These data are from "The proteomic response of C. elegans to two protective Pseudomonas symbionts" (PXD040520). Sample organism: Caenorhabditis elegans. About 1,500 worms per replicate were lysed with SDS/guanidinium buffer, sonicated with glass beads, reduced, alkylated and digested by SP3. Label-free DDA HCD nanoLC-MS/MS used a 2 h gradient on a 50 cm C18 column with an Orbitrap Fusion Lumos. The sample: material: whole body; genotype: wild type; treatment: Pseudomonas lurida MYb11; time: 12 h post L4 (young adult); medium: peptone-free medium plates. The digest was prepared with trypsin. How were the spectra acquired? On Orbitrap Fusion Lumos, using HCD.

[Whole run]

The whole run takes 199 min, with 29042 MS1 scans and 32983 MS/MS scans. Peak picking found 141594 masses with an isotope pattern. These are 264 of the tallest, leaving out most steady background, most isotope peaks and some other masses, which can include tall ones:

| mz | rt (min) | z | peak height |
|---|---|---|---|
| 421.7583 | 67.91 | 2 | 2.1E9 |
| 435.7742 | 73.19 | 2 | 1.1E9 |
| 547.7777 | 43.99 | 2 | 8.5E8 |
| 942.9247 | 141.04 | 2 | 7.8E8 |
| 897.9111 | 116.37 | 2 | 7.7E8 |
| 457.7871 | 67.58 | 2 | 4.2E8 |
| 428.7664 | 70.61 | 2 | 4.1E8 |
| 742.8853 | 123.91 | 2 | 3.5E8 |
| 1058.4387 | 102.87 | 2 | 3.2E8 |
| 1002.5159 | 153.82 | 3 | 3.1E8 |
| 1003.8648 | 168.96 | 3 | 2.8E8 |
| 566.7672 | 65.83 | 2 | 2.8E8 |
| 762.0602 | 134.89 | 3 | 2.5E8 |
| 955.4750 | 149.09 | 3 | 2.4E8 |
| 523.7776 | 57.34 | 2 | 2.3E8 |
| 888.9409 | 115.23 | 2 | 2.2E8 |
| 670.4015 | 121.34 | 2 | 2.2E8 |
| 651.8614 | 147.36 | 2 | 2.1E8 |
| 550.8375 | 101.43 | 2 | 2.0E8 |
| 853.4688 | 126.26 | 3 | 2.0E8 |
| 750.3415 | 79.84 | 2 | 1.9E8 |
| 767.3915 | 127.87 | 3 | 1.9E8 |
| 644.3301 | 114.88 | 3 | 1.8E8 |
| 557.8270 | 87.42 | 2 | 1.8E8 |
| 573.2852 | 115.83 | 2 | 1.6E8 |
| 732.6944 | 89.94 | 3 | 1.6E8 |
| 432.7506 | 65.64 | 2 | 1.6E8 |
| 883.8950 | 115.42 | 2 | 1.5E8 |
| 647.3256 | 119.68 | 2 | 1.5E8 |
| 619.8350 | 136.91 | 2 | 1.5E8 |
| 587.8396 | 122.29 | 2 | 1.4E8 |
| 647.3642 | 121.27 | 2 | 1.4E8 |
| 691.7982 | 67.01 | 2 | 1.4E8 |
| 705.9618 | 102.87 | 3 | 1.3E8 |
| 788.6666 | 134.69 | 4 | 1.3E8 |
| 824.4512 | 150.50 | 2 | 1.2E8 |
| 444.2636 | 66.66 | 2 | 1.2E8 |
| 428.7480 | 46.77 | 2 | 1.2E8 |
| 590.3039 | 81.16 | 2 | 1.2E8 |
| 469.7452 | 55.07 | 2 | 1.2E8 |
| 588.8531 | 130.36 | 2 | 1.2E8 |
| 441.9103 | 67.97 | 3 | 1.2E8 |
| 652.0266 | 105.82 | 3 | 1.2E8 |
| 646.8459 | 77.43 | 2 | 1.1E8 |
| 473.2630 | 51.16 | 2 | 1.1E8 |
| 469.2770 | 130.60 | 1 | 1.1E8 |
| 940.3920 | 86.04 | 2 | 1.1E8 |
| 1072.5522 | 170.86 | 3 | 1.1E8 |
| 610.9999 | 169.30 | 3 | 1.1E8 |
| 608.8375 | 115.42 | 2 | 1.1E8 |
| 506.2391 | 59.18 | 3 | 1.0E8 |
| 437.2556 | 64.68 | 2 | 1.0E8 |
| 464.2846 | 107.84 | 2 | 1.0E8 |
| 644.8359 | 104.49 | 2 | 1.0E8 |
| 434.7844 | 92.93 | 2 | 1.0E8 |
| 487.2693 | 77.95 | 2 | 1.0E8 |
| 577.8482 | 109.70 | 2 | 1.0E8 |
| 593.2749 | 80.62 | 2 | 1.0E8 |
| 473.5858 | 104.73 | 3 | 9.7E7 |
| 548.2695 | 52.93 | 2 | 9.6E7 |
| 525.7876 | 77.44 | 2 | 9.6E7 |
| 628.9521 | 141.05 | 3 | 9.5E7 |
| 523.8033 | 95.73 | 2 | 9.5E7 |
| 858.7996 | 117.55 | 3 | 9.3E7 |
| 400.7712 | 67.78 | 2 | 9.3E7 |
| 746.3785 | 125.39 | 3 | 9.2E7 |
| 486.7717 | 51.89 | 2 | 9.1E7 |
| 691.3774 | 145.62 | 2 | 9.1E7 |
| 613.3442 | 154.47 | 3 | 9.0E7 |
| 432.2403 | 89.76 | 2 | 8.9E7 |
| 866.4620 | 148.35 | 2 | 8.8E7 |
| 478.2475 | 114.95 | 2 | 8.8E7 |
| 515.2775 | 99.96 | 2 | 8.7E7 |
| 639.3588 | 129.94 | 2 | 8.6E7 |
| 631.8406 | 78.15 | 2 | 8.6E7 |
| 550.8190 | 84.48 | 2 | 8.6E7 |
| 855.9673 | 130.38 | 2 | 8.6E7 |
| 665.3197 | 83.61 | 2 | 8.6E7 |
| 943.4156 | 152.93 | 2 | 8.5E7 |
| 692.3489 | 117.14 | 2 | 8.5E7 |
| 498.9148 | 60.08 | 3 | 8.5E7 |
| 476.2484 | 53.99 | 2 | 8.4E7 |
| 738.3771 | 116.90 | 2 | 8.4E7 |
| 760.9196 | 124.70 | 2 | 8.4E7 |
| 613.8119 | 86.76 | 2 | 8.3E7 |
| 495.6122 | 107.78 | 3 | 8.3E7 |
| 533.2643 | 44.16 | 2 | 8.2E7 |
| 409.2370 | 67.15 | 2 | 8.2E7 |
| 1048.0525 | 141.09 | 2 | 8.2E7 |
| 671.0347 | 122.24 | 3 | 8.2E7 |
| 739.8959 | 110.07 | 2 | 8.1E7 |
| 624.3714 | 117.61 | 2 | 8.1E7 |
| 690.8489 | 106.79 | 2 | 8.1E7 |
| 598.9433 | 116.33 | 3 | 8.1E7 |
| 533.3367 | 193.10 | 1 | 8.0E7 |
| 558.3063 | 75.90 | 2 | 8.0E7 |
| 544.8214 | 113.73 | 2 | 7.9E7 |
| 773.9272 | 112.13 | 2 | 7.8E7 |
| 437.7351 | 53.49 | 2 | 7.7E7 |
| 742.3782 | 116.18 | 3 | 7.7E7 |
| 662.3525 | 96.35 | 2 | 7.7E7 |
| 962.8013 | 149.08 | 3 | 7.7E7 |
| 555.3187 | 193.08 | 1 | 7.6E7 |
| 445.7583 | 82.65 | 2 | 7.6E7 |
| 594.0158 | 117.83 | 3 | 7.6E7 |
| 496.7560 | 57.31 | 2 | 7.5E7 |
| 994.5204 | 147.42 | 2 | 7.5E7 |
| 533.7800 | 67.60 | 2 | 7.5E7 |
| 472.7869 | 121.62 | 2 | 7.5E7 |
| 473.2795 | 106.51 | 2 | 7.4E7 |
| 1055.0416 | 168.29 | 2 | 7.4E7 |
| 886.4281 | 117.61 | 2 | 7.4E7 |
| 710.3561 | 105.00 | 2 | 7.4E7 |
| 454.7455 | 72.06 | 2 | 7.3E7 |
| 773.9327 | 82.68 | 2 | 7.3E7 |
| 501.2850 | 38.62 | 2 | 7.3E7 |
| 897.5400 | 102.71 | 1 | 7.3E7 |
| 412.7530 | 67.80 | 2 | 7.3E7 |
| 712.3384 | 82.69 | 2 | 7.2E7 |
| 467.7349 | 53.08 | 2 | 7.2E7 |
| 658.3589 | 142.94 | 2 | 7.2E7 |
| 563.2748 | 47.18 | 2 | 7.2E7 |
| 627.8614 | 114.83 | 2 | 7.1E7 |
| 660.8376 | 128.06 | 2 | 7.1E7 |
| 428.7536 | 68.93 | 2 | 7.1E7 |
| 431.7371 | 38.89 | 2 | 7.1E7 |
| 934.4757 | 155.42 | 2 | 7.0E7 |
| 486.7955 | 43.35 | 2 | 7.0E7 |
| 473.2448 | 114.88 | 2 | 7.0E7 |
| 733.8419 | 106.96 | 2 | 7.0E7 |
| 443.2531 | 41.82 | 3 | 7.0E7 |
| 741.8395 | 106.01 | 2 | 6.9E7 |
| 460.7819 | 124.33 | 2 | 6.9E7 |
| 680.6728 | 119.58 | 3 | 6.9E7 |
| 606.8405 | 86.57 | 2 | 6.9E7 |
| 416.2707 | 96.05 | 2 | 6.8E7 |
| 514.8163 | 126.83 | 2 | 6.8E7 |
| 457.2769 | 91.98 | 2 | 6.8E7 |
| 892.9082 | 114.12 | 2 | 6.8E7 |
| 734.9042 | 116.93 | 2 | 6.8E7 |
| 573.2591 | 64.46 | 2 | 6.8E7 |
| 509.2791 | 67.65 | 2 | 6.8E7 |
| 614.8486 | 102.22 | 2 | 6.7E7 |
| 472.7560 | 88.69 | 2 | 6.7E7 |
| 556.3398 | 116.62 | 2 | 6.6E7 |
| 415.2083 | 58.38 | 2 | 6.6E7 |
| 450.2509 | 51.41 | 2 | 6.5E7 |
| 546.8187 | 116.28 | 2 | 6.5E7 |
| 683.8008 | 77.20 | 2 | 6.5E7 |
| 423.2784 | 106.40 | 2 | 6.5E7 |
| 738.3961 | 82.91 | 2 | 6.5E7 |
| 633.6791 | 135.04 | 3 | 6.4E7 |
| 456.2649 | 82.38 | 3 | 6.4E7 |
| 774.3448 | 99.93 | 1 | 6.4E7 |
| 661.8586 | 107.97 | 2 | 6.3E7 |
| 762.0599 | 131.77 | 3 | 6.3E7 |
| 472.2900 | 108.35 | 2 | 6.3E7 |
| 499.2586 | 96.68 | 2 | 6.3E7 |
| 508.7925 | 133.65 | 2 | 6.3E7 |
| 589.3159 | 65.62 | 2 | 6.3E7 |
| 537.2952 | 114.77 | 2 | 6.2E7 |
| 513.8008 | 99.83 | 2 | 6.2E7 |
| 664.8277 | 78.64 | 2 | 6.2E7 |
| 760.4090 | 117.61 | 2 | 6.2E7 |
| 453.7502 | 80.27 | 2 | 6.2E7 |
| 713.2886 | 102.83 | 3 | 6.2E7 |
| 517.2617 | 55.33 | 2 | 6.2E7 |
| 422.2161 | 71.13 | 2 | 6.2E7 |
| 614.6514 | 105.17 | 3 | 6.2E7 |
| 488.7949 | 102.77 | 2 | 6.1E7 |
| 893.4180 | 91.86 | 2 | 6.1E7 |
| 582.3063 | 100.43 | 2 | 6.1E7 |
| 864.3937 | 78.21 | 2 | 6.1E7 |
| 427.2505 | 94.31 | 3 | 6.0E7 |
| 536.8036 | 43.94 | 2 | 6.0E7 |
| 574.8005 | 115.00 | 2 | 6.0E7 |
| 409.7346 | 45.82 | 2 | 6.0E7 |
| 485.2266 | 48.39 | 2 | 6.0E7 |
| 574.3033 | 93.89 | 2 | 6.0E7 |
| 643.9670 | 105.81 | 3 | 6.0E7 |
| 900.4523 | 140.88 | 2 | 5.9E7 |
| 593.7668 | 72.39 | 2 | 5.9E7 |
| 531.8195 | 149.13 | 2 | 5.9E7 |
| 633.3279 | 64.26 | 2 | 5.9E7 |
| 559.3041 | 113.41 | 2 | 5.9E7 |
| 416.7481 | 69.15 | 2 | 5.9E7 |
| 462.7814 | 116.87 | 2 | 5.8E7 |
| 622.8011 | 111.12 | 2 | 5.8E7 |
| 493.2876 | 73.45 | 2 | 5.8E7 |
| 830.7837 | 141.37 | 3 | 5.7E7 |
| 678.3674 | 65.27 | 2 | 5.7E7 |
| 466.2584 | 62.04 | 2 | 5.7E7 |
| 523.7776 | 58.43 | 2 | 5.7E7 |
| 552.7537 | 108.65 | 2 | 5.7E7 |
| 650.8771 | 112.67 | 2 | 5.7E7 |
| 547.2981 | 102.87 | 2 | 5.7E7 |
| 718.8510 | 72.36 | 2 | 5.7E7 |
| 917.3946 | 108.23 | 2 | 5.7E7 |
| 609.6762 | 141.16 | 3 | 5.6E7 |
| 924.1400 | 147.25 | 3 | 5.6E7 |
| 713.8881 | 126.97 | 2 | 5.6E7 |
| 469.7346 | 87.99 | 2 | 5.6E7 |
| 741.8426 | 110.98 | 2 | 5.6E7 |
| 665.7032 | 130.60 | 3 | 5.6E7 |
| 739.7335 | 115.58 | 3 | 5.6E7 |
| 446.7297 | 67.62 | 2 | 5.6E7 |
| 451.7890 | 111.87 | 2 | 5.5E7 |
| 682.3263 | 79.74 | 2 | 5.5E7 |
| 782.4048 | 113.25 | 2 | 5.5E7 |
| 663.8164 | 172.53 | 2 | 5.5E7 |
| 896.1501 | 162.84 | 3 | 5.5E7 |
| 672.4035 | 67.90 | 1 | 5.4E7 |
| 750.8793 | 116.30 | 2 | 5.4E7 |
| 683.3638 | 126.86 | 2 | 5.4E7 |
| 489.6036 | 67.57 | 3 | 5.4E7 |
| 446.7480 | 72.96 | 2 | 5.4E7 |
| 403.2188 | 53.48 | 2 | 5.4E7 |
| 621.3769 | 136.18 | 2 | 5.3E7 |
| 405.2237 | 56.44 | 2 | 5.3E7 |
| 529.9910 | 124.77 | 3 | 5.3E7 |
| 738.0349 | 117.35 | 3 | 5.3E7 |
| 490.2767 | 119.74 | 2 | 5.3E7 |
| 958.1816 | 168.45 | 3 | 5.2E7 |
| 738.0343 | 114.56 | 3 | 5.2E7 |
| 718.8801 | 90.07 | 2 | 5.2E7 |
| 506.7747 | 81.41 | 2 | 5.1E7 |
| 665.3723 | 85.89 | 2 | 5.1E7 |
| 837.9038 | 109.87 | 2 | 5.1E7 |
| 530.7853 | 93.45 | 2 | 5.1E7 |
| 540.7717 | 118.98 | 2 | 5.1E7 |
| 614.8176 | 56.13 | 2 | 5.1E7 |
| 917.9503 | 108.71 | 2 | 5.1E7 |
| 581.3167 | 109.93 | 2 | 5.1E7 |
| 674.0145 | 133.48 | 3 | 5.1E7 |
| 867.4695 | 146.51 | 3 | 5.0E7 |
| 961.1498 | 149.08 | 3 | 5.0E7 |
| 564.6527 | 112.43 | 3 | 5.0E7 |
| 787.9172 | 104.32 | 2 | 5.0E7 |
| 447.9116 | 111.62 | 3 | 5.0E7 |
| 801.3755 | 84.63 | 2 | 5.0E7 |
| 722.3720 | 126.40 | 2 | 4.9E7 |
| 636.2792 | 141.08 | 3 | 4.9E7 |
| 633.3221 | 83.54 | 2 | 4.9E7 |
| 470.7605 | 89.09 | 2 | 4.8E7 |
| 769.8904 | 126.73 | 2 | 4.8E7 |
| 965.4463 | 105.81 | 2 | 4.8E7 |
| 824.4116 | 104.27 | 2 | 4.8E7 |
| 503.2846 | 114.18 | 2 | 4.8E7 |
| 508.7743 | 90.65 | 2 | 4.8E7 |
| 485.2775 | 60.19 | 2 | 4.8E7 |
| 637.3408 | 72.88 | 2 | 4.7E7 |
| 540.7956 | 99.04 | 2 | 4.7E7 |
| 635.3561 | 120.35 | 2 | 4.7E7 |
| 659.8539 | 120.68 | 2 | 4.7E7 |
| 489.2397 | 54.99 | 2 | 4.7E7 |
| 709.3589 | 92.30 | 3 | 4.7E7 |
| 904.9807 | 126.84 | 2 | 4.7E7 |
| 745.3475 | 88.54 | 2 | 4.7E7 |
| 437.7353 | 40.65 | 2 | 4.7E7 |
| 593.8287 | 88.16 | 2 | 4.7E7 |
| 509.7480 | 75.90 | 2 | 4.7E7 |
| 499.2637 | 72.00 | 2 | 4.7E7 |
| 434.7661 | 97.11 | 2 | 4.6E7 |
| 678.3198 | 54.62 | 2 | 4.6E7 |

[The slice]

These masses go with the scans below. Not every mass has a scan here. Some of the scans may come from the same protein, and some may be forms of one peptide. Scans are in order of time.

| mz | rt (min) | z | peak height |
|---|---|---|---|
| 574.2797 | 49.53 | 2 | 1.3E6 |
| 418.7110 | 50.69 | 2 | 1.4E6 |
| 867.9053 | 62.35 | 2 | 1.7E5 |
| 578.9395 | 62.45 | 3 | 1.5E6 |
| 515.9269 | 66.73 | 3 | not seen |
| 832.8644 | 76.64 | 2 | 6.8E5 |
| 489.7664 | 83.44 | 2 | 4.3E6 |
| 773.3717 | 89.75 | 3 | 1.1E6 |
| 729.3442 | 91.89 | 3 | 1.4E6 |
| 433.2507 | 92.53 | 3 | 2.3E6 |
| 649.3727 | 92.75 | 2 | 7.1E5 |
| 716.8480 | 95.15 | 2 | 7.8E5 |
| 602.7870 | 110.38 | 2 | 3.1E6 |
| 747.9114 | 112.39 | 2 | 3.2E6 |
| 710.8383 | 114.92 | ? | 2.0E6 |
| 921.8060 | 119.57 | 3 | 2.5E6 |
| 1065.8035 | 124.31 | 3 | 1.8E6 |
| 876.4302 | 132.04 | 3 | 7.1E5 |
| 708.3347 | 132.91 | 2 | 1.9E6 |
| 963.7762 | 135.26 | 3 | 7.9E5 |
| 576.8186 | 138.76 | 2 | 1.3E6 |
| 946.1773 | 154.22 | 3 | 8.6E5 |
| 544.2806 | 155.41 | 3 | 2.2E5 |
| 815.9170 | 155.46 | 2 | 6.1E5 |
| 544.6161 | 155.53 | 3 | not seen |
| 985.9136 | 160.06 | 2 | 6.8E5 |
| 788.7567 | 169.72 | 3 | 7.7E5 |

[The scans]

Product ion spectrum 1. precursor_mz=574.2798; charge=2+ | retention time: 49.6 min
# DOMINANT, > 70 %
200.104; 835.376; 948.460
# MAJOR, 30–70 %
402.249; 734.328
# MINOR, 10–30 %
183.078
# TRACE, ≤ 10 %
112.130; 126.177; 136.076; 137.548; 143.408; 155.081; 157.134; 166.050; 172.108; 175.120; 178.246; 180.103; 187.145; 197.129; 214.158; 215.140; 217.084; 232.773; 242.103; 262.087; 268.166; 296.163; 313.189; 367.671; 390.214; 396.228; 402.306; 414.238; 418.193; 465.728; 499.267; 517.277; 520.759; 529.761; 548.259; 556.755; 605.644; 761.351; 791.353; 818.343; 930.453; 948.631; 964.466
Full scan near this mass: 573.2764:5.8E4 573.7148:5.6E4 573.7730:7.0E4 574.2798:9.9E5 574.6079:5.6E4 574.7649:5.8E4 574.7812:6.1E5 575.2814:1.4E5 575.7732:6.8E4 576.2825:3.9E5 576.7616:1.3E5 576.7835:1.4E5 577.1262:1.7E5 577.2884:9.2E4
Best match: AQITC(cam)GN(deam)GGIR (99%)
Protein: Protein irg-7 (irg-7, A0A131MBU3)
Interpreted peaks:
| m/z | ion |
|---|---|
| 175.120 | y1 |
| 402.249 | y4 |
| 517.277 | y5 |
| 734.328 | y7 |
| 367.671 | y7^2 |
| 835.376 | y8 |
| 418.193 | y8^2 |
| 948.460 | y9 |
| 200.104 | b2 |
| 313.189 | b3 |
| 414.238 | b4 |
| 818.343 | y8-NH3 |
| 930.453 | y9-H2O |
| 465.728 | y9-H2O^2 |
| 529.761 | y10-H2O^2 |
| 183.078 | b2-NH3 |
| 296.163 | b3-NH3 |
| 396.228 | b4-H2O |
| 172.108 | a2 |
| 187.145 | int. IT-CO |
| 197.129 | int. IT-H2O |
| 215.140 | int. IT |
| 262.087 | int. TC(cam) |

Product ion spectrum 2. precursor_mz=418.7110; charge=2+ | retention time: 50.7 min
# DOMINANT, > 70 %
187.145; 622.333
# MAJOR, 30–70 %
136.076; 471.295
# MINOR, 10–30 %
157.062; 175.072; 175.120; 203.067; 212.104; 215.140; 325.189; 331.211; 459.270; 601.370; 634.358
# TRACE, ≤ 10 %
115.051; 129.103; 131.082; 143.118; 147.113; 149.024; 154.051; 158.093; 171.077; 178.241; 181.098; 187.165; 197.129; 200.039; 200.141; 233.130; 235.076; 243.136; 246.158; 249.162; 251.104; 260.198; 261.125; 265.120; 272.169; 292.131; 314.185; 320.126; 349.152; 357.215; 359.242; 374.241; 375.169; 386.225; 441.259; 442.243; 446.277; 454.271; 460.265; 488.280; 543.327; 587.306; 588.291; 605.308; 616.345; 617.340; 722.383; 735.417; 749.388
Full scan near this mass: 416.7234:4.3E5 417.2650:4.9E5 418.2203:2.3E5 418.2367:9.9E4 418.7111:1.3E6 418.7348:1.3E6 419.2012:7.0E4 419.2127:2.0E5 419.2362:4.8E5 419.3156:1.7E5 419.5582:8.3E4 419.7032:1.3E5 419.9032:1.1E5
Best match: SDYPNLK (99%)
Protein: Protein irg-7 (irg-7, A0A131MBU3)
Interpreted peaks:
| m/z | ion |
|---|---|
| 147.113 | y1 |
| 260.198 | y2 |
| 374.241 | y3 |
| 471.295 | y4 |
| 634.358 | y5 |
| 749.388 | y6 |
| 203.067 | b2 |
| 129.103 | y1-H2O |
| 357.215 | y3-NH3 |
| 454.271 | y4-NH3 |
| 175.072 | a2 |
| 325.189 | int. PNL |
| 375.169 | int. YPN |
| 136.076 | imm(Y) |

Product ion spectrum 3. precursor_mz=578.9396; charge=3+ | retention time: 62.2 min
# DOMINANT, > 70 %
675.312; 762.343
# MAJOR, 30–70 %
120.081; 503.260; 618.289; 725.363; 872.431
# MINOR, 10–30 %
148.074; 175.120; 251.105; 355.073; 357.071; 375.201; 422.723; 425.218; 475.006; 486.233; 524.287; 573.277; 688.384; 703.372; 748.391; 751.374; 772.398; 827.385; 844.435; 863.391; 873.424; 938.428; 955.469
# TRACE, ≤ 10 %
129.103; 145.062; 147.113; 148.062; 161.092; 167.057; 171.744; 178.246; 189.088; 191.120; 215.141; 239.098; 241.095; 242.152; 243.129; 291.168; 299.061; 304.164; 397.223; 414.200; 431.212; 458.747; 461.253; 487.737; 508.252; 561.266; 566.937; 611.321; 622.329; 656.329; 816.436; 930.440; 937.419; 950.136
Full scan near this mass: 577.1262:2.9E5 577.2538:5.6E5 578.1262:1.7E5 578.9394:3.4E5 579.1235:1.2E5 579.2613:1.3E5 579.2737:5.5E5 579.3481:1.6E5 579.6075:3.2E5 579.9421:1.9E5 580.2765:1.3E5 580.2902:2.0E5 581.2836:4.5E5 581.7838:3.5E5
Best match: SSIHVSGGFTSGDQAER (99%)
Protein: Protein irg-7 (irg-7, A0A131MBU3)
Interpreted peaks:
| m/z | ion |
|---|---|
| 175.120 | y1 |
| 304.164 | y2 |
| 375.201 | y3 |
| 503.260 | y4 |
| 618.289 | y5 |
| 675.312 | y6 |
| 762.343 | y7 |
| 863.391 | y8 |
| 425.218 | b4 |
| 524.287 | b5 |
| 611.321 | b6 |
| 725.363 | b8 |
| 872.431 | b9 |
| 486.233 | y4-NH3 |
| 243.129 | y4-H2O^2 |
| 955.469 | b10-H2O |
| 397.223 | a4 |
| 844.435 | a9 |
| 145.062 | int. SG |
| 161.092 | int. TS-CO |
| 189.088 | int. TS |
| 120.081 | imm(F) |

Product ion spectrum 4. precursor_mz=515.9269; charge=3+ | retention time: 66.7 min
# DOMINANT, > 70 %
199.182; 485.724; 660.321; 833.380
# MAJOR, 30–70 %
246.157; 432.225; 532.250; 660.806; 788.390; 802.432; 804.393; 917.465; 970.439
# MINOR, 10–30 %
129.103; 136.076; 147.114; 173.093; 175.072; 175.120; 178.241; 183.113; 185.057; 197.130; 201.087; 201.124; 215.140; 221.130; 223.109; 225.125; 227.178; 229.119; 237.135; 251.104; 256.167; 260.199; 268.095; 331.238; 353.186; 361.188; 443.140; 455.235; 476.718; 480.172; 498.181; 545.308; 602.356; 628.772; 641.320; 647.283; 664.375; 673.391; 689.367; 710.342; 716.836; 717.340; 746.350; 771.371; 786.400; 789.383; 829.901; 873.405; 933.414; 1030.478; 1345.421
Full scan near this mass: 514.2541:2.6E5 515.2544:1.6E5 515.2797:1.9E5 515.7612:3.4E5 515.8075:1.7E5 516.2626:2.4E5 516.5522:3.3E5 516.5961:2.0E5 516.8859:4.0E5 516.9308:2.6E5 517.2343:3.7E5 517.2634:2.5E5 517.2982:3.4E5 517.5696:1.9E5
Best match: LISYVHSVDNENR (99%)
Protein: Protein irg-7 (irg-7, A0A131MBU3)
Interpreted peaks:
| m/z | ion |
|---|---|
| 175.120 | y1 |
| 532.250 | y4 |
| 647.283 | y5 |
| 746.350 | y6 |
| 833.380 | y7 |
| 970.439 | y8 |
| 485.724 | y8^2 |
| 227.178 | b2 |
| 476.718 | y8-H2O^2 |
| 199.182 | a2 |
| 136.076 | imm(Y) |

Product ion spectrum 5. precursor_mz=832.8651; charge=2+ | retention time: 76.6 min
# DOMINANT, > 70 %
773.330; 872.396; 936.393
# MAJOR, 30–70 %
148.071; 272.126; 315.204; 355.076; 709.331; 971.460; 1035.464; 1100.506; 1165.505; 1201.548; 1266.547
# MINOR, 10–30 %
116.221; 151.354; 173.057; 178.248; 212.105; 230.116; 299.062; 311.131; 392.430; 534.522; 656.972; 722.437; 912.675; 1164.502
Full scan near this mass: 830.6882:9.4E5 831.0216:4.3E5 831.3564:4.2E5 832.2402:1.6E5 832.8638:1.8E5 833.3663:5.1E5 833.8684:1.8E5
Best match: DGVQTEVYGSSGM(ox)YR (90%)
Protein: Protein irg-7 (irg-7, A0A131MBU3)
Interpreted peaks:
| m/z | ion |
|---|---|
| 773.330 | y7 |
| 936.393 | y8 |
| 1035.464 | y9 |
| 1164.502 | y10 |
| 173.057 | b2 |
| 272.126 | b3 |
| 709.331 | y7-CH4SO |
| 872.396 | y8-CH4SO |
| 971.460 | y9-CH4SO |
| 1100.506 | y10-CH4SO |

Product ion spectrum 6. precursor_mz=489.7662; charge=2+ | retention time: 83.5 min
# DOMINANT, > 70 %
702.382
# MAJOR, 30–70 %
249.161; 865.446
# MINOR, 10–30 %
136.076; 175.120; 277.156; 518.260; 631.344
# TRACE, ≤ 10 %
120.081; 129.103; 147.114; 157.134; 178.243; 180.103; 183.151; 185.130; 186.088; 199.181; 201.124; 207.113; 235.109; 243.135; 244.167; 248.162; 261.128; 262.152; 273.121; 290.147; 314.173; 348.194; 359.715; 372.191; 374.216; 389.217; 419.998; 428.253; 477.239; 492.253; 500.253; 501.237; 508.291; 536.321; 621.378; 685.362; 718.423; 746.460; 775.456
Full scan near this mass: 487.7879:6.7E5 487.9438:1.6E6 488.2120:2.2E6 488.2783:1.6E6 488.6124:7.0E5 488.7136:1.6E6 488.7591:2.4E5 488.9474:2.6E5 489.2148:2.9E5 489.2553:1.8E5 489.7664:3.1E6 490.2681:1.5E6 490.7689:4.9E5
Best match: IYAIEVDR (99%)
Protein: Protein irg-7 (irg-7, A0A131MBU3)
Interpreted peaks:
| m/z | ion |
|---|---|
| 175.120 | y1 |
| 290.147 | y2 |
| 389.217 | y3 |
| 518.260 | y4 |
| 631.344 | y5 |
| 702.382 | y6 |
| 865.446 | y7 |
| 277.156 | b2 |
| 348.194 | b3 |
| 273.121 | y2-NH3 |
| 372.191 | y3-NH3 |
| 500.253 | y4-H2O |
| 501.237 | y4-NH3 |
| 249.161 | a2 |
| 157.134 | int. AI-CO |
| 185.130 | int. AI |
| 207.113 | int. YA-CO |
| 235.109 | int. YA |
| 243.135 | int. IE |
| 314.173 | int. AIE |
| 477.239 | int. YAIE |
| 136.076 | imm(Y) |

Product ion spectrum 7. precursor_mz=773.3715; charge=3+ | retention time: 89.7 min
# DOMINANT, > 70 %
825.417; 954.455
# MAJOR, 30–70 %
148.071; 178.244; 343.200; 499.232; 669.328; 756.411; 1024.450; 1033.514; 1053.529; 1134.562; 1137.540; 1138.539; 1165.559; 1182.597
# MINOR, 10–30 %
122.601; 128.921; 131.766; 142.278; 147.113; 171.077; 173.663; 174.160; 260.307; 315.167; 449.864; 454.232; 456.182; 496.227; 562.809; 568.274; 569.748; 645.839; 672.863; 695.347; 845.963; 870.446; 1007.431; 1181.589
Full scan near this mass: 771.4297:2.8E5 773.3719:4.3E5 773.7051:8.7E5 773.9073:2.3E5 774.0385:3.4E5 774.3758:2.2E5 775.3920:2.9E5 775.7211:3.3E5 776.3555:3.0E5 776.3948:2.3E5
Best match: TSNNDAGHNLIQVEGVTNSGYK (90%)
Protein: Protein irg-7 (irg-7, A0A131MBU3)
Interpreted peaks:
| m/z | ion |
|---|---|
| 147.113 | y1 |
| 454.232 | y4 |
| 568.274 | y5 |
| 669.328 | y6 |
| 825.417 | y8 |
| 954.455 | y9 |
| 1053.529 | y10 |
| 1181.589 | y11 |
| 456.182 | b9^2 |
| 1024.450 | b10 |
| 1137.540 | b11 |
| 171.077 | b2-H2O |
| 1007.431 | b10-NH3 |
| 315.167 | int. VTN |
| 1138.539 | b11 13C |

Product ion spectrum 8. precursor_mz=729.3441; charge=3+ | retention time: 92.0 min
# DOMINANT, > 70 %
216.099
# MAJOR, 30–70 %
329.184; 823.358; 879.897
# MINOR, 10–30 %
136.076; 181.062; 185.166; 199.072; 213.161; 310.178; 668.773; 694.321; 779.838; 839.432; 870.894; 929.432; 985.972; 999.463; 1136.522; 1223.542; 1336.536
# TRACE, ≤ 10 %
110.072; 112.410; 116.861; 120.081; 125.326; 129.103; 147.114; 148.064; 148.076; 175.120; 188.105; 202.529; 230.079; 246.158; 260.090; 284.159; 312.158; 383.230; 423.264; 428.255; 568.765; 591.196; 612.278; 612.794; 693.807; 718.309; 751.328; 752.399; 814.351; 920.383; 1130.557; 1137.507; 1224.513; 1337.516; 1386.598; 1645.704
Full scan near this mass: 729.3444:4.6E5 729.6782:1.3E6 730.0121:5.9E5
Best match: SQLVLSGDYSHC(cam)SSQNLYK (99%)
Protein: Protein irg-7 (irg-7, A0A131MBU3)
Interpreted peaks:
| m/z | ion |
|---|---|
| 147.114 | y1 |
| 310.178 | y2 |
| 423.264 | y3 |
| 752.399 | y6 |
| 839.432 | y7 |
| 999.463 | y8 |
| 1136.522 | y9 |
| 568.765 | y9^2 |
| 612.278 | y10^2 |
| 693.807 | y11^2 |
| 751.328 | y12^2 |
| 779.838 | y13^2 |
| 1645.704 | y14 |
| 823.358 | y14^2 |
| 879.897 | y15^2 |
| 929.432 | y16^2 |
| 985.972 | y17^2 |
| 216.099 | b2 |
| 329.184 | b3 |
| 428.255 | b4 |
| 129.103 | y1-H2O |
| 814.351 | y14-H2O^2 |
| 870.894 | y15-H2O^2 |
| 199.072 | b2-NH3 |
| 312.158 | b3-NH3 |
| 188.105 | a2 |
| 185.166 | int. LV-CO |
| 213.161 | int. LV |
| 260.090 | int. SGD |
| 110.072 | imm(H) |
| 136.076 | imm(Y) |

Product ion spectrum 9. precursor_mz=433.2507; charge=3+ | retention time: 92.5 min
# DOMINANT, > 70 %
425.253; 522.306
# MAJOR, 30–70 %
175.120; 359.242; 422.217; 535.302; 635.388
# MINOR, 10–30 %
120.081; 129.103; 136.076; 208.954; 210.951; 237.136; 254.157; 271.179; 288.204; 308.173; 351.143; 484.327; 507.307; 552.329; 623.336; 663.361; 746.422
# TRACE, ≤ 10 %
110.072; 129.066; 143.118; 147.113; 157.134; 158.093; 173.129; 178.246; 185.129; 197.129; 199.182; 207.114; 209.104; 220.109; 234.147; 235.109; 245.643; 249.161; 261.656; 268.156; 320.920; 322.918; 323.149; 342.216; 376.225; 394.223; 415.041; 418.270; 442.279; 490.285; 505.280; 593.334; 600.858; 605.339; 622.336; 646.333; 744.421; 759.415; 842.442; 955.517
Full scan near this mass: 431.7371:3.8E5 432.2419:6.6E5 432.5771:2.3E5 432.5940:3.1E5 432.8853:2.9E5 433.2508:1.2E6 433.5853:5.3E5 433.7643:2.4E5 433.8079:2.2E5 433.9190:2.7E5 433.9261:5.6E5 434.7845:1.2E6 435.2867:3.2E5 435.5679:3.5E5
Best match: VHANLQIYAIR (99%)
Protein: Protein irg-7 (irg-7, A0A131MBU3)
Interpreted peaks:
| m/z | ion |
|---|---|
| 175.120 | y1 |
| 288.204 | y2 |
| 359.242 | y3 |
| 522.306 | y4 |
| 261.656 | y4^2 |
| 635.388 | y5 |
| 237.136 | b2 |
| 308.173 | b3 |
| 422.217 | b4 |
| 535.302 | b5 |
| 268.156 | b5^2 |
| 663.361 | b6 |
| 158.093 | y1-NH3 |
| 271.179 | y2-NH3 |
| 342.216 | y3-NH3 |
| 505.280 | y4-NH3 |
| 746.422 | y6-NH3 |
| 646.333 | b6-NH3 |
| 759.415 | b7-NH3 |
| 394.223 | a4 |
| 507.307 | a5 |
| 157.134 | int. AI-CO |
| 185.129 | int. AI |
| 207.114 | int. YA-CO |
| 209.104 | int. HA |
| 235.109 | int. YA |
| 323.149 | int. HAN |
| 110.072 | imm(H) |
| 136.076 | imm(Y) |

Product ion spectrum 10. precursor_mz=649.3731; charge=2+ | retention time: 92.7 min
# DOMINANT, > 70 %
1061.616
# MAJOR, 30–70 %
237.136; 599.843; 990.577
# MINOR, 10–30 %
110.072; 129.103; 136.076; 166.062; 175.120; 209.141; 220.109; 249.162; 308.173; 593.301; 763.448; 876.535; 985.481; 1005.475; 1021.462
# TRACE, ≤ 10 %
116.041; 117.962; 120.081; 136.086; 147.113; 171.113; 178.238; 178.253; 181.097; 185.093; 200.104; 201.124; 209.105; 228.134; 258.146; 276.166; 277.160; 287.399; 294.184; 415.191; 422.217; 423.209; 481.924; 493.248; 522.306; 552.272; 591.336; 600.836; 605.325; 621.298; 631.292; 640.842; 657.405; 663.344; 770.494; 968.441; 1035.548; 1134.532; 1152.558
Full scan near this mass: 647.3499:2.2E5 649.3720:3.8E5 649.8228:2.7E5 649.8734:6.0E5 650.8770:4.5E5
Same neutral mass as scan 9, at another charge and at about the same time. Shared peaks include scan 9's b2, b3, b4, y1 and y4.
Best match: VHANLQIYAIR (99%)
Protein: Protein irg-7 (irg-7, A0A131MBU3)
Interpreted peaks:
| m/z | ion |
|---|---|
| 175.120 | y1 |
| 522.306 | y4 |
| 763.448 | y6 |
| 876.535 | y7 |
| 990.577 | y8 |
| 1061.616 | y9 |
| 599.843 | y10^2 |
| 237.136 | b2 |
| 308.173 | b3 |
| 422.217 | b4 |
| 209.141 | a2 |
| 209.105 | int. HA |
| 228.134 | int. NL |
| 110.072 | imm(H) |
| 136.076 | imm(Y) |

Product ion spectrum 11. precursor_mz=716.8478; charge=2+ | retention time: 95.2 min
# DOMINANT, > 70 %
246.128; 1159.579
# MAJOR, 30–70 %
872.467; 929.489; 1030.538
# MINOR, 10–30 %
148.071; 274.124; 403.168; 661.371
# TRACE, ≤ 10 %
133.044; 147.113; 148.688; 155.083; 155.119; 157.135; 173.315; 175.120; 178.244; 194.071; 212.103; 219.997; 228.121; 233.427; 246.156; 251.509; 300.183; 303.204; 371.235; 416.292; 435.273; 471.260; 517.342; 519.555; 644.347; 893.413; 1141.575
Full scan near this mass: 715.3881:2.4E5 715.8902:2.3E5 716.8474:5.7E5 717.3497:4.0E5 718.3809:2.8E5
Best match: C(cam)IETGPNPEFIR (99%)
Protein: Protein irg-7 (irg-7, A0A131MBU3)
Interpreted peaks:
| m/z | ion |
|---|---|
| 175.120 | y1 |
| 435.273 | y3 |
| 661.371 | y5 |
| 872.467 | y7 |
| 929.489 | y8 |
| 1030.538 | y9 |
| 1159.579 | y10 |
| 274.124 | b2 |
| 403.168 | b3 |
| 644.347 | y5-NH3 |
| 1141.575 | y10-H2O |
| 133.044 | a1 |
| 246.128 | a2 |
| 155.083 | int. GP |
| 212.103 | int. PN |

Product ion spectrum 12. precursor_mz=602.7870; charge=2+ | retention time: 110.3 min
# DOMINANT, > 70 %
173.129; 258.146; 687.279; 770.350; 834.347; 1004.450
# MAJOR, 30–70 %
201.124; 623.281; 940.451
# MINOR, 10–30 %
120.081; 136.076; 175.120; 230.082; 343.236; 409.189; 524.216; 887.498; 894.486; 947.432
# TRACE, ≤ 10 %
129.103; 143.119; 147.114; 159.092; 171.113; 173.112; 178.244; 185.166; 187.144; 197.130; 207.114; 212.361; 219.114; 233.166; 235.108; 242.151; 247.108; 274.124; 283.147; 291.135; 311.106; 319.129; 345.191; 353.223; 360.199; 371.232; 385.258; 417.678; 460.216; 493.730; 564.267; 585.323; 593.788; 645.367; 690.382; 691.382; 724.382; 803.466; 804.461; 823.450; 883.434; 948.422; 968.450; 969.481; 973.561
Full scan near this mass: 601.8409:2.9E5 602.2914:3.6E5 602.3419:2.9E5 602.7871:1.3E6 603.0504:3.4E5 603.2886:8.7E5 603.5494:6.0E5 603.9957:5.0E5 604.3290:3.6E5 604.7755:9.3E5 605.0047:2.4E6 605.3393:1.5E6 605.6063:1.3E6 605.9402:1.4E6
Best match: SLGLFYDM(ox)SR (99%)
Protein: Protein irg-7 (irg-7, A0A131MBU3)
Interpreted peaks:
| m/z | ion |
|---|---|
| 175.120 | y1 |
| 409.189 | y3 |
| 524.216 | y4 |
| 687.279 | y5 |
| 834.347 | y6 |
| 417.678 | y6^2 |
| 947.432 | y7 |
| 1004.450 | y8 |
| 201.124 | b2 |
| 258.146 | b3 |
| 371.232 | b4 |
| 345.191 | y3-CH4SO |
| 460.216 | y4-CH4SO |
| 623.281 | y5-CH4SO |
| 770.350 | y6-CH4SO |
| 883.434 | y7-CH4SO |
| 940.451 | y8-CH4SO |
| 493.730 | y8-H2O^2 |
| 353.223 | b4-H2O |
| 173.129 | a2 |
| 343.236 | a4 |
| 593.788 | prec-H2O^2 |
| 143.119 | int. LG-CO |
| 171.113 | int. LG |
| 120.081 | imm(F) |
| 136.076 | imm(Y) |

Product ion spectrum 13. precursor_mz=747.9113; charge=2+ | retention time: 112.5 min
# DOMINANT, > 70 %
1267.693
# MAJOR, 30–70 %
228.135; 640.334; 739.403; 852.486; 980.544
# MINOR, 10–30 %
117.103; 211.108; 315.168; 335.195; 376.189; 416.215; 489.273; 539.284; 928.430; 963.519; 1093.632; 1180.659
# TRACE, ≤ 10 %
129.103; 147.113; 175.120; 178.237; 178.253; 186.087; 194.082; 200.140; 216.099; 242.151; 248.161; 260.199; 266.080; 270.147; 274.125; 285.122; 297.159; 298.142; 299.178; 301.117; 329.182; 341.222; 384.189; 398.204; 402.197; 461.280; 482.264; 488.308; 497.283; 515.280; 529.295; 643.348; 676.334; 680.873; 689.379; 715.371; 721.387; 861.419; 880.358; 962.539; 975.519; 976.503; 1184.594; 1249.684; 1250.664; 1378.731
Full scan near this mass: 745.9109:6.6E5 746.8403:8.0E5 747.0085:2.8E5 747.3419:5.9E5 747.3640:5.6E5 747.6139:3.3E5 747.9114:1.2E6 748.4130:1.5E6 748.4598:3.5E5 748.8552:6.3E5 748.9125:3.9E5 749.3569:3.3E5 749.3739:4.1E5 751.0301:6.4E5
Best match: VQSSLQIVTGFSTK (99%)
Protein: Protein irg-7 (irg-7, A0A131MBU3)
Interpreted peaks:
| m/z | ion |
|---|---|
| 147.113 | y1 |
| 248.161 | y2 |
| 335.195 | y3 |
| 482.264 | y4 |
| 539.284 | y5 |
| 640.334 | y6 |
| 739.403 | y7 |
| 852.486 | y8 |
| 980.544 | y9 |
| 1093.632 | y10 |
| 1180.659 | y11 |
| 1267.693 | y12 |
| 228.135 | b2 |
| 315.168 | b3 |
| 402.197 | b4 |
| 515.280 | b5 |
| 643.348 | b6 |
| 129.103 | y1-H2O |
| 721.387 | y7-H2O |
| 962.539 | y9-H2O |
| 963.519 | y9-NH3 |
| 1249.684 | y12-H2O |
| 1250.664 | y12-NH3 |
| 1378.731 | y13-NH3 |
| 689.379 | y13-H2O^2 |
| 211.108 | b2-NH3 |
| 297.159 | b3-H2O |
| 298.142 | b3-NH3 |
| 384.189 | b4-H2O |
| 200.140 | a2 |
| 216.099 | int. QS |
| 242.151 | int. LQ |
| 329.182 | int. SLQ |
| 341.222 | int. QIV |
| 416.215 | int. QSSL |

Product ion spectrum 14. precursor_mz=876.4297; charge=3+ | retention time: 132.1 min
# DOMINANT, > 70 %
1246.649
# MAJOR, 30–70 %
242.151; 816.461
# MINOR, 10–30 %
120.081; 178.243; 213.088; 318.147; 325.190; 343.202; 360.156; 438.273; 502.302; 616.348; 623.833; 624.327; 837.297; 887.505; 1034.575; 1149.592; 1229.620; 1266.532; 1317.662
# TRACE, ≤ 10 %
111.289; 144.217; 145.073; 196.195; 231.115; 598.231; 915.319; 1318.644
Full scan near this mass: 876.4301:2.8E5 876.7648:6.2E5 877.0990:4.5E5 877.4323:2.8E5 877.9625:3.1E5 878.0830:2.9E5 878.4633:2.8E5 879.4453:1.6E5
Best match: LQTISGGSAC(cam)SFTAPDFASLNNQIK (90%)
Protein: Protein irg-7 (irg-7, A0A131MBU3)
Interpreted peaks:
| m/z | ion |
|---|---|
| 502.302 | y4 |
| 616.348 | y5 |
| 816.461 | y7 |
| 887.505 | y8 |
| 1034.575 | y9 |
| 1149.592 | y10 |
| 1246.649 | y11 |
| 623.833 | y11^2 |
| 1317.662 | y12 |
| 242.151 | b2 |
| 343.202 | b3 |
| 1229.620 | y11-NH3 |
| 325.190 | b3-H2O |
| 438.273 | b4-H2O |
| 213.088 | int. PD |
| 360.156 | int. PDF |
| 120.081 | imm(F) |

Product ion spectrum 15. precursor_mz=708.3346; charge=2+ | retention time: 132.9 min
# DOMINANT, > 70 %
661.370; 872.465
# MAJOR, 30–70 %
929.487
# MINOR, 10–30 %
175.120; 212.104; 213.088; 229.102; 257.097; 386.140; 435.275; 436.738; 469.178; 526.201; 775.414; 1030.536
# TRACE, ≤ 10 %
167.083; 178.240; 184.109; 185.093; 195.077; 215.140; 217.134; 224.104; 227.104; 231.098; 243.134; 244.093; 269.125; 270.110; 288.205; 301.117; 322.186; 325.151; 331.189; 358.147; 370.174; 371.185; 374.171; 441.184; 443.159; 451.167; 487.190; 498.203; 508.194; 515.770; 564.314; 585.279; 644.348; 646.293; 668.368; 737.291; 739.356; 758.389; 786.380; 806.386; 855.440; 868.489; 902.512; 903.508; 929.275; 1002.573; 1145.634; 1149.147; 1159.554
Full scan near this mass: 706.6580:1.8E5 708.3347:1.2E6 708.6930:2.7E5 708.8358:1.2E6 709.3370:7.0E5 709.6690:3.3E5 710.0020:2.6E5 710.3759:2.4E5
Against scan 11, the neutral mass is about 17.03 Da lighter. Shared peaks include scan 11's y1, y3, y5, y7, y8 and y9. Moved by the same mass: that scan's b2 to 257.097, b3 to 386.140.
Best match: C(pyrocam)IETGPNPEFIR (75%)
Protein: Protein irg-7 (irg-7, A0A131MBU3), if the peptide is right
Interpreted peaks:
| m/z | ion |
|---|---|
| 175.120 | y1 |
| 288.205 | y2 |
| 435.275 | y3 |
| 564.314 | y4 |
| 661.370 | y5 |
| 775.414 | y6 |
| 872.465 | y7 |
| 436.738 | y7^2 |
| 929.487 | y8 |
| 1030.536 | y9 |
| 515.770 | y9^2 |
| 257.097 | b2 |
| 386.140 | b3 |
| 487.190 | b4 |
| 644.348 | y5-NH3 |
| 758.389 | y6-NH3 |
| 855.440 | y7-NH3 |
| 469.178 | b4-H2O |
| 526.201 | b5-H2O |
| 737.291 | b7-H2O |
| 229.102 | a2 |
| 358.147 | a3 |
| 184.109 | int. PN-CO |
| 212.104 | int. PN |
| 213.088 | int. ET-H2O |
| 215.140 | int. IE-CO |
| 227.104 | int. PE |
| 231.098 | int. ET |
| 243.134 | int. IE |
| 269.125 | int. GPN |
| 370.174 | int. TGPN |
| 374.171 | int. PEF |

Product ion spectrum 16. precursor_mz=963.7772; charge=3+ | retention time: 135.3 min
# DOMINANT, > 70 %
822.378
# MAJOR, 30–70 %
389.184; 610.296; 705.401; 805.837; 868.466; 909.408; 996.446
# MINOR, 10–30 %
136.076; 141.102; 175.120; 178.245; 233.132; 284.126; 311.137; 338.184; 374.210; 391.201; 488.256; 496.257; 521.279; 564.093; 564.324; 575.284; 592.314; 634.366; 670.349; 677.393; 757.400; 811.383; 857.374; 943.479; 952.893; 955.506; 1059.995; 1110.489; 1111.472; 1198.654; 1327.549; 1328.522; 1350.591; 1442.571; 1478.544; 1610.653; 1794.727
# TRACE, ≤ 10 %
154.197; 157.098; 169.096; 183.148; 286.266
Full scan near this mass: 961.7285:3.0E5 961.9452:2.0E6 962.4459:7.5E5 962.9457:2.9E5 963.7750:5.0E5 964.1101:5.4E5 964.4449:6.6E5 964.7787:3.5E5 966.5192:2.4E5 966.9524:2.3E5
Best match: APIYFIYVQPSPADGC(cam)NSSPDNSAYR (99%)
Protein: Protein irg-7 (irg-7, A0A131MBU3)
Interpreted peaks:
| m/z | ion |
|---|---|
| 175.120 | y1 |
| 338.184 | y2 |
| 496.257 | y4 |
| 610.296 | y5 |
| 822.378 | y7 |
| 909.408 | y8 |
| 996.446 | y9 |
| 1110.489 | y10 |
| 1327.549 | y12 |
| 1442.571 | y13 |
| 1610.653 | y15 |
| 805.837 | y15^2 |
| 1794.727 | y17 |
| 169.096 | b2 |
| 592.314 | b5 |
| 705.401 | b6 |
| 868.466 | b7 |
| 952.893 | y18-H2O^2 |
| 141.102 | a2 |
| 564.324 | a5 |
| 284.126 | int. PAD |
| 374.210 | int. PIY |
| 391.201 | int. YVQ |
| 488.256 | int. YVQP |
| 521.279 | int. PIYF |
| 634.366 | int. PIYFI |
| 136.076 | imm(Y) |

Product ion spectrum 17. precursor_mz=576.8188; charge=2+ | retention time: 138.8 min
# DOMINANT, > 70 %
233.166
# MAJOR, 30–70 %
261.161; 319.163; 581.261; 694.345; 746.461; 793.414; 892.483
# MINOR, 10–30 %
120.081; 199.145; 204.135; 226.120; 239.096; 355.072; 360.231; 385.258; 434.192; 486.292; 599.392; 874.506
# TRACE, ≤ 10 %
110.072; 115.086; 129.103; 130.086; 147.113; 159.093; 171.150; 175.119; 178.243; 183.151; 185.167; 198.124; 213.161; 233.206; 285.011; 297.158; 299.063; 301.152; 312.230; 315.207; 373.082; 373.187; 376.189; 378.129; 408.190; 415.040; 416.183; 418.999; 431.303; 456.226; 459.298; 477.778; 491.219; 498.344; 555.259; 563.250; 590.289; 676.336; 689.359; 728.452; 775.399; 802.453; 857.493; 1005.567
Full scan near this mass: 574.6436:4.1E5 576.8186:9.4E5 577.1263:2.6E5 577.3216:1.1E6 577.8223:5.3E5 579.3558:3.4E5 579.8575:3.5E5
Best match: FIVVLFDN(deam)GK (99%)
Protein: Protein irg-7 (irg-7, A0A131MBU3)
Interpreted peaks:
| m/z | ion |
|---|---|
| 147.113 | y1 |
| 204.135 | y2 |
| 319.163 | y3 |
| 434.192 | y4 |
| 581.261 | y5 |
| 694.345 | y6 |
| 793.414 | y7 |
| 892.483 | y8 |
| 1005.567 | y9 |
| 261.161 | b2 |
| 360.231 | b3 |
| 459.298 | b4 |
| 129.103 | y1-H2O |
| 130.086 | y1-NH3 |
| 301.152 | y3-H2O |
| 416.183 | y4-H2O |
| 563.250 | y5-H2O |
| 676.336 | y6-H2O |
| 775.399 | y7-H2O |
| 233.166 | a2 |
| 431.303 | a4 |
| 171.150 | int. VV-CO |
| 185.167 | int. IV-CO |
| 199.145 | int. VV |
| 213.161 | int. IV |
| 312.230 | int. IVV |
| 376.189 | int. LFD |
| 378.129 | int. FDN(deam) |
| 491.219 | int. LFDN(deam) |
| 120.081 | imm(F) |

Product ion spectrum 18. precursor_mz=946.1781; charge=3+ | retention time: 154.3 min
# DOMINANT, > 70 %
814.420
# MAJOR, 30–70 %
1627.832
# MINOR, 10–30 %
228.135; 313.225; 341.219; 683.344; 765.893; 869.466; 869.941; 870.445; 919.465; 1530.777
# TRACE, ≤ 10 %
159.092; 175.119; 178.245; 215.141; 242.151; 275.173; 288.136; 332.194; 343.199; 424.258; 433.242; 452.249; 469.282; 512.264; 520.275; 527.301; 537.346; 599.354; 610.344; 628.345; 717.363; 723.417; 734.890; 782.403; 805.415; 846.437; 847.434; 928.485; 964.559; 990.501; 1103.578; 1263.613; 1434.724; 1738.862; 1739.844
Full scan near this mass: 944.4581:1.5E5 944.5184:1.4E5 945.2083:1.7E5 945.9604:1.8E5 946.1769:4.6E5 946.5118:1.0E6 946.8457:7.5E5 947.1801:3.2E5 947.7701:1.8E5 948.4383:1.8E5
Best match: LGGIWTLQLVQPPGLC(cam)LAHVYSTGGAK (99%)
Protein: Protein irg-7 (irg-7, A0A131MBU3)
Interpreted peaks:
| m/z | ion |
|---|---|
| 275.173 | y3 |
| 332.194 | y4 |
| 433.242 | y5 |
| 520.275 | y6 |
| 683.344 | y7 |
| 782.403 | y8 |
| 919.465 | y9 |
| 990.501 | y10 |
| 1103.578 | y11 |
| 1263.613 | y12 |
| 717.363 | y14^2 |
| 1530.777 | y15 |
| 765.893 | y15^2 |
| 1627.832 | y16 |
| 814.420 | y16^2 |
| 228.135 | b3 |
| 341.219 | b4 |
| 527.301 | b5 |
| 628.345 | b6 |
| 805.415 | y16-H2O^2 |
| 1738.862 | y17-NH3 |
| 869.941 | y17-NH3^2 |
| 610.344 | b6-H2O |
| 723.417 | b7-H2O |
| 964.559 | b9-H2O |
| 313.225 | a4 |
| 215.141 | int. TL |
| 242.151 | int. LQ |
| 288.136 | int. WT |
| 343.199 | int. TLQ |
| 469.282 | int. QLVQ |
| 159.092 | imm(W) |
| 870.445 | y17-NH3^2 13C |

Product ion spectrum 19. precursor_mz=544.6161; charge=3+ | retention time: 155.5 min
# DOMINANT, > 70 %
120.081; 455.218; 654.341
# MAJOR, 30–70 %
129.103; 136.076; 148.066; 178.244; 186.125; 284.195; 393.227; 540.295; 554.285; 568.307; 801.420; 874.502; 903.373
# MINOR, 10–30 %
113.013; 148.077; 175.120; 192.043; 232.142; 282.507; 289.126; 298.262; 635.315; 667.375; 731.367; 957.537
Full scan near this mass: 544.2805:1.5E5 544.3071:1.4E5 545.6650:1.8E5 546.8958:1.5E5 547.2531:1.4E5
Best match: VPEEVLYFNFFAR picked at isotope +1 (99%)
Protein: Protein irg-7 (irg-7, A0A131MBU3)
Interpreted peaks:
| m/z | ion |
|---|---|
| 175.120 | y1 |
| 393.227 | y3 |
| 540.295 | y4 |
| 654.341 | y5 |
| 801.420 | y6 |
| 455.218 | b4 |
| 554.285 | b5 |
| 667.375 | b6 |
| 731.367 | int. PEEVLY |
| 120.081 | imm(F) |
| 136.076 | imm(Y) |

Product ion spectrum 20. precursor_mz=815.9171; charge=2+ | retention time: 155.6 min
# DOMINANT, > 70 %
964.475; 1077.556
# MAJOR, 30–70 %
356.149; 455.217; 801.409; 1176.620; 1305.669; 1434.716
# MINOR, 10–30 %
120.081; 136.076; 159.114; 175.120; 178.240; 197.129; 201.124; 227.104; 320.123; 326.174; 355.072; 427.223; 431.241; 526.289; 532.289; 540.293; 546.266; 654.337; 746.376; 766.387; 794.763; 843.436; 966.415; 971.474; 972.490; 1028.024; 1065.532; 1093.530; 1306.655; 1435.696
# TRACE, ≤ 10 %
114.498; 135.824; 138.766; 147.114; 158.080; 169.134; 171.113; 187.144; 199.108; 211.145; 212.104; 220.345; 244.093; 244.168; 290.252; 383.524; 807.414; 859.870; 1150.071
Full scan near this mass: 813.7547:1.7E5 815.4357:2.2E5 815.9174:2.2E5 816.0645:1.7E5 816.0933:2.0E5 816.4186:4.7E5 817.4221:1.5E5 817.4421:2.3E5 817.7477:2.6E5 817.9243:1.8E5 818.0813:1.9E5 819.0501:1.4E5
Best match: VPEEVLYFNFFAR (99%)
Protein: Protein irg-7 (irg-7, A0A131MBU3)
Interpreted peaks:
| m/z | ion |
|---|---|
| 175.120 | y1 |
| 540.293 | y4 |
| 654.337 | y5 |
| 801.409 | y6 |
| 964.475 | y7 |
| 1077.556 | y8 |
| 1176.620 | y9 |
| 1305.669 | y10 |
| 1434.716 | y11 |
| 766.387 | y12^2 |
| 197.129 | b2 |
| 326.174 | b3 |
| 455.217 | b4 |
| 169.134 | a2 |
| 427.223 | a4 |
| 807.414 | prec-NH3^2 |
| 199.108 | int. PE-CO |
| 227.104 | int. PE |
| 356.149 | int. PEE |
| 120.081 | imm(F) |
| 136.076 | imm(Y) |

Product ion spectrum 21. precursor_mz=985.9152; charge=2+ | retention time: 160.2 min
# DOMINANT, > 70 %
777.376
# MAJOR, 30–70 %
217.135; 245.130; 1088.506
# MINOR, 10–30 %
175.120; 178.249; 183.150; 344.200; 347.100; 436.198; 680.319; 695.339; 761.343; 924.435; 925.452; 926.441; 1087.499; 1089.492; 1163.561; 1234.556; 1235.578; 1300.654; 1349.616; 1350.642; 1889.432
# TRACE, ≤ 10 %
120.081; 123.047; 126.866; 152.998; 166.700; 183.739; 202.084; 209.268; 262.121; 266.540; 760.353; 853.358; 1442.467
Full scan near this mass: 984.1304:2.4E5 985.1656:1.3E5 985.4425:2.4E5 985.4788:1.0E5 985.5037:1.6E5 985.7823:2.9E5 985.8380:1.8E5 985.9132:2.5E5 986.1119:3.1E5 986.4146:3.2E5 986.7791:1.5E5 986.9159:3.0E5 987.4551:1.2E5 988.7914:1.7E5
Best match: DAC(cam)EFNFYFPPFTC(cam)R (99%)
Protein: Protein irg-7 (irg-7, A0A131MBU3)
Interpreted peaks:
| m/z | ion |
|---|---|
| 175.120 | y1 |
| 436.198 | y3 |
| 680.319 | y5 |
| 777.376 | y6 |
| 924.435 | y7 |
| 1087.499 | y8 |
| 1234.556 | y9 |
| 347.100 | b3 |
| 760.353 | y6-NH3 |
| 120.081 | imm(F) |
| 1088.506 | y8 13C |

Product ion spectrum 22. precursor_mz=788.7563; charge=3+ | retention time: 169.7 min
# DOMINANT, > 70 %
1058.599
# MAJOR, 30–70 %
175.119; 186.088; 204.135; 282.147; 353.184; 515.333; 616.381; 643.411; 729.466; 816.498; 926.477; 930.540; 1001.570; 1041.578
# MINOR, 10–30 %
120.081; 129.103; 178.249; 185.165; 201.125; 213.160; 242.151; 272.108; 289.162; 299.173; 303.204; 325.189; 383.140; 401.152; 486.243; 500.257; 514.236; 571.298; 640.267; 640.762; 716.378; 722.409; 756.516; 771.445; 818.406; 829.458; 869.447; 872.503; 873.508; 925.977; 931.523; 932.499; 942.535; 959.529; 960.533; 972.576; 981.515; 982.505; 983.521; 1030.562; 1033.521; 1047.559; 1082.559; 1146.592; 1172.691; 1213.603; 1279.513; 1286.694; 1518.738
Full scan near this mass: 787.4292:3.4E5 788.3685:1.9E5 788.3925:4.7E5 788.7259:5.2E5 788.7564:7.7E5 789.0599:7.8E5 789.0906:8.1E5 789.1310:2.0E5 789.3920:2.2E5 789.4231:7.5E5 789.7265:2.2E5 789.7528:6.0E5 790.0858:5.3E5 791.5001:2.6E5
Best match: GQLQYVEIFDIGANSITNILR (99%)
Protein: Protein irg-7 (irg-7, A0A131MBU3)
Interpreted peaks:
| m/z | ion |
|---|---|
| 175.119 | y1 |
| 515.333 | y4 |
| 616.381 | y5 |
| 729.466 | y6 |
| 816.498 | y7 |
| 930.540 | y8 |
| 1001.570 | y9 |
| 1058.599 | y10 |
| 186.088 | b2 |
| 299.173 | b3 |
| 818.406 | b7 |
| 1041.578 | y10-NH3 |
| 829.458 | y15-H2O^2 |
| 282.147 | b3-NH3 |
| 242.151 | int. IGA |
| 120.081 | imm(F) |

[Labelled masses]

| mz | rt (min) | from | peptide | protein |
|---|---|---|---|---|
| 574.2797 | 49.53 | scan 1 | AQITC(cam)GN(deam)GGIR | irg-7 |
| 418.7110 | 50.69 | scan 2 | SDYPNLK | irg-7 |
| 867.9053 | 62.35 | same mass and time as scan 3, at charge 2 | SSIHVSGGFTSGDQAER | irg-7 |
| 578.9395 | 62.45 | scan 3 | SSIHVSGGFTSGDQAER | irg-7 |
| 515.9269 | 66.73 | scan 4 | LISYVHSVDNENR | irg-7 |
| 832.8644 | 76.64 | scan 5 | DGVQTEVYGSSGM(ox)YR | irg-7 |
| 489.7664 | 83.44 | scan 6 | IYAIEVDR | irg-7 |
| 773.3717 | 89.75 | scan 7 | TSNNDAGHNLIQVEGVTNSGYK | irg-7 |
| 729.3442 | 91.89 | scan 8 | SQLVLSGDYSHC(cam)SSQNLYK | irg-7 |
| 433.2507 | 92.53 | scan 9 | VHANLQIYAIR | irg-7 |
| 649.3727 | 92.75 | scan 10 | VHANLQIYAIR | irg-7 |
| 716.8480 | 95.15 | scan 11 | C(cam)IETGPNPEFIR | irg-7 |
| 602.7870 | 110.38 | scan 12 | SLGLFYDM(ox)SR | irg-7 |
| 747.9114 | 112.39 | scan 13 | VQSSLQIVTGFSTK | irg-7 |
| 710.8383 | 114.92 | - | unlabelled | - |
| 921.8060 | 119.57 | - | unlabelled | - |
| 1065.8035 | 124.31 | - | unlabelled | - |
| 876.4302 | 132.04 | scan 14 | LQTISGGSAC(cam)SFTAPDFASLNNQIK | irg-7 |
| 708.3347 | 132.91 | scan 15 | C(pyrocam)IETGPNPEFIR (uncertain) | irg-7, if the peptide is right |
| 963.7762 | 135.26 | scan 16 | APIYFIYVQPSPADGC(cam)NSSPDNSAYR | irg-7 |
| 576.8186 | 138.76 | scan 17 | FIVVLFDN(deam)GK | irg-7 |
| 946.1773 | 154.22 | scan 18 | LGGIWTLQLVQPPGLC(cam)LAHVYSTGGAK | irg-7 |
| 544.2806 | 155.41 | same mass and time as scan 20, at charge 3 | VPEEVLYFNFFAR | irg-7 |
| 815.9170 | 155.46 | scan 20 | VPEEVLYFNFFAR | irg-7 |
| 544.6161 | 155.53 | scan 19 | VPEEVLYFNFFAR picked at isotope +1 | irg-7 |
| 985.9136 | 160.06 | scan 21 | DAC(cam)EFNFYFPPFTC(cam)R | irg-7 |
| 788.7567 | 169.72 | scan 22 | GQLQYVEIFDIGANSITNILR | irg-7 |

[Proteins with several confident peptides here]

- Scans 1, 2, 3, 4, 5, 6, 7, 8, 9, 10, 11, 12, 13, 14, 16, 17, 18, 19, 20, 21 and 22: 19 peptides of Protein irg-7 (irg-7, A0A131MBU3). These scans cover residues 210-233, 294-315, 462-471, 549-574, 611-629, 763-816, 900-911, 1034-1043, 1358-1371, 1390-1402, 1477-1487, 1805-1839, 1888-1908 and 2173-2197 of its 2217 residues. Scan 15 may belong here too.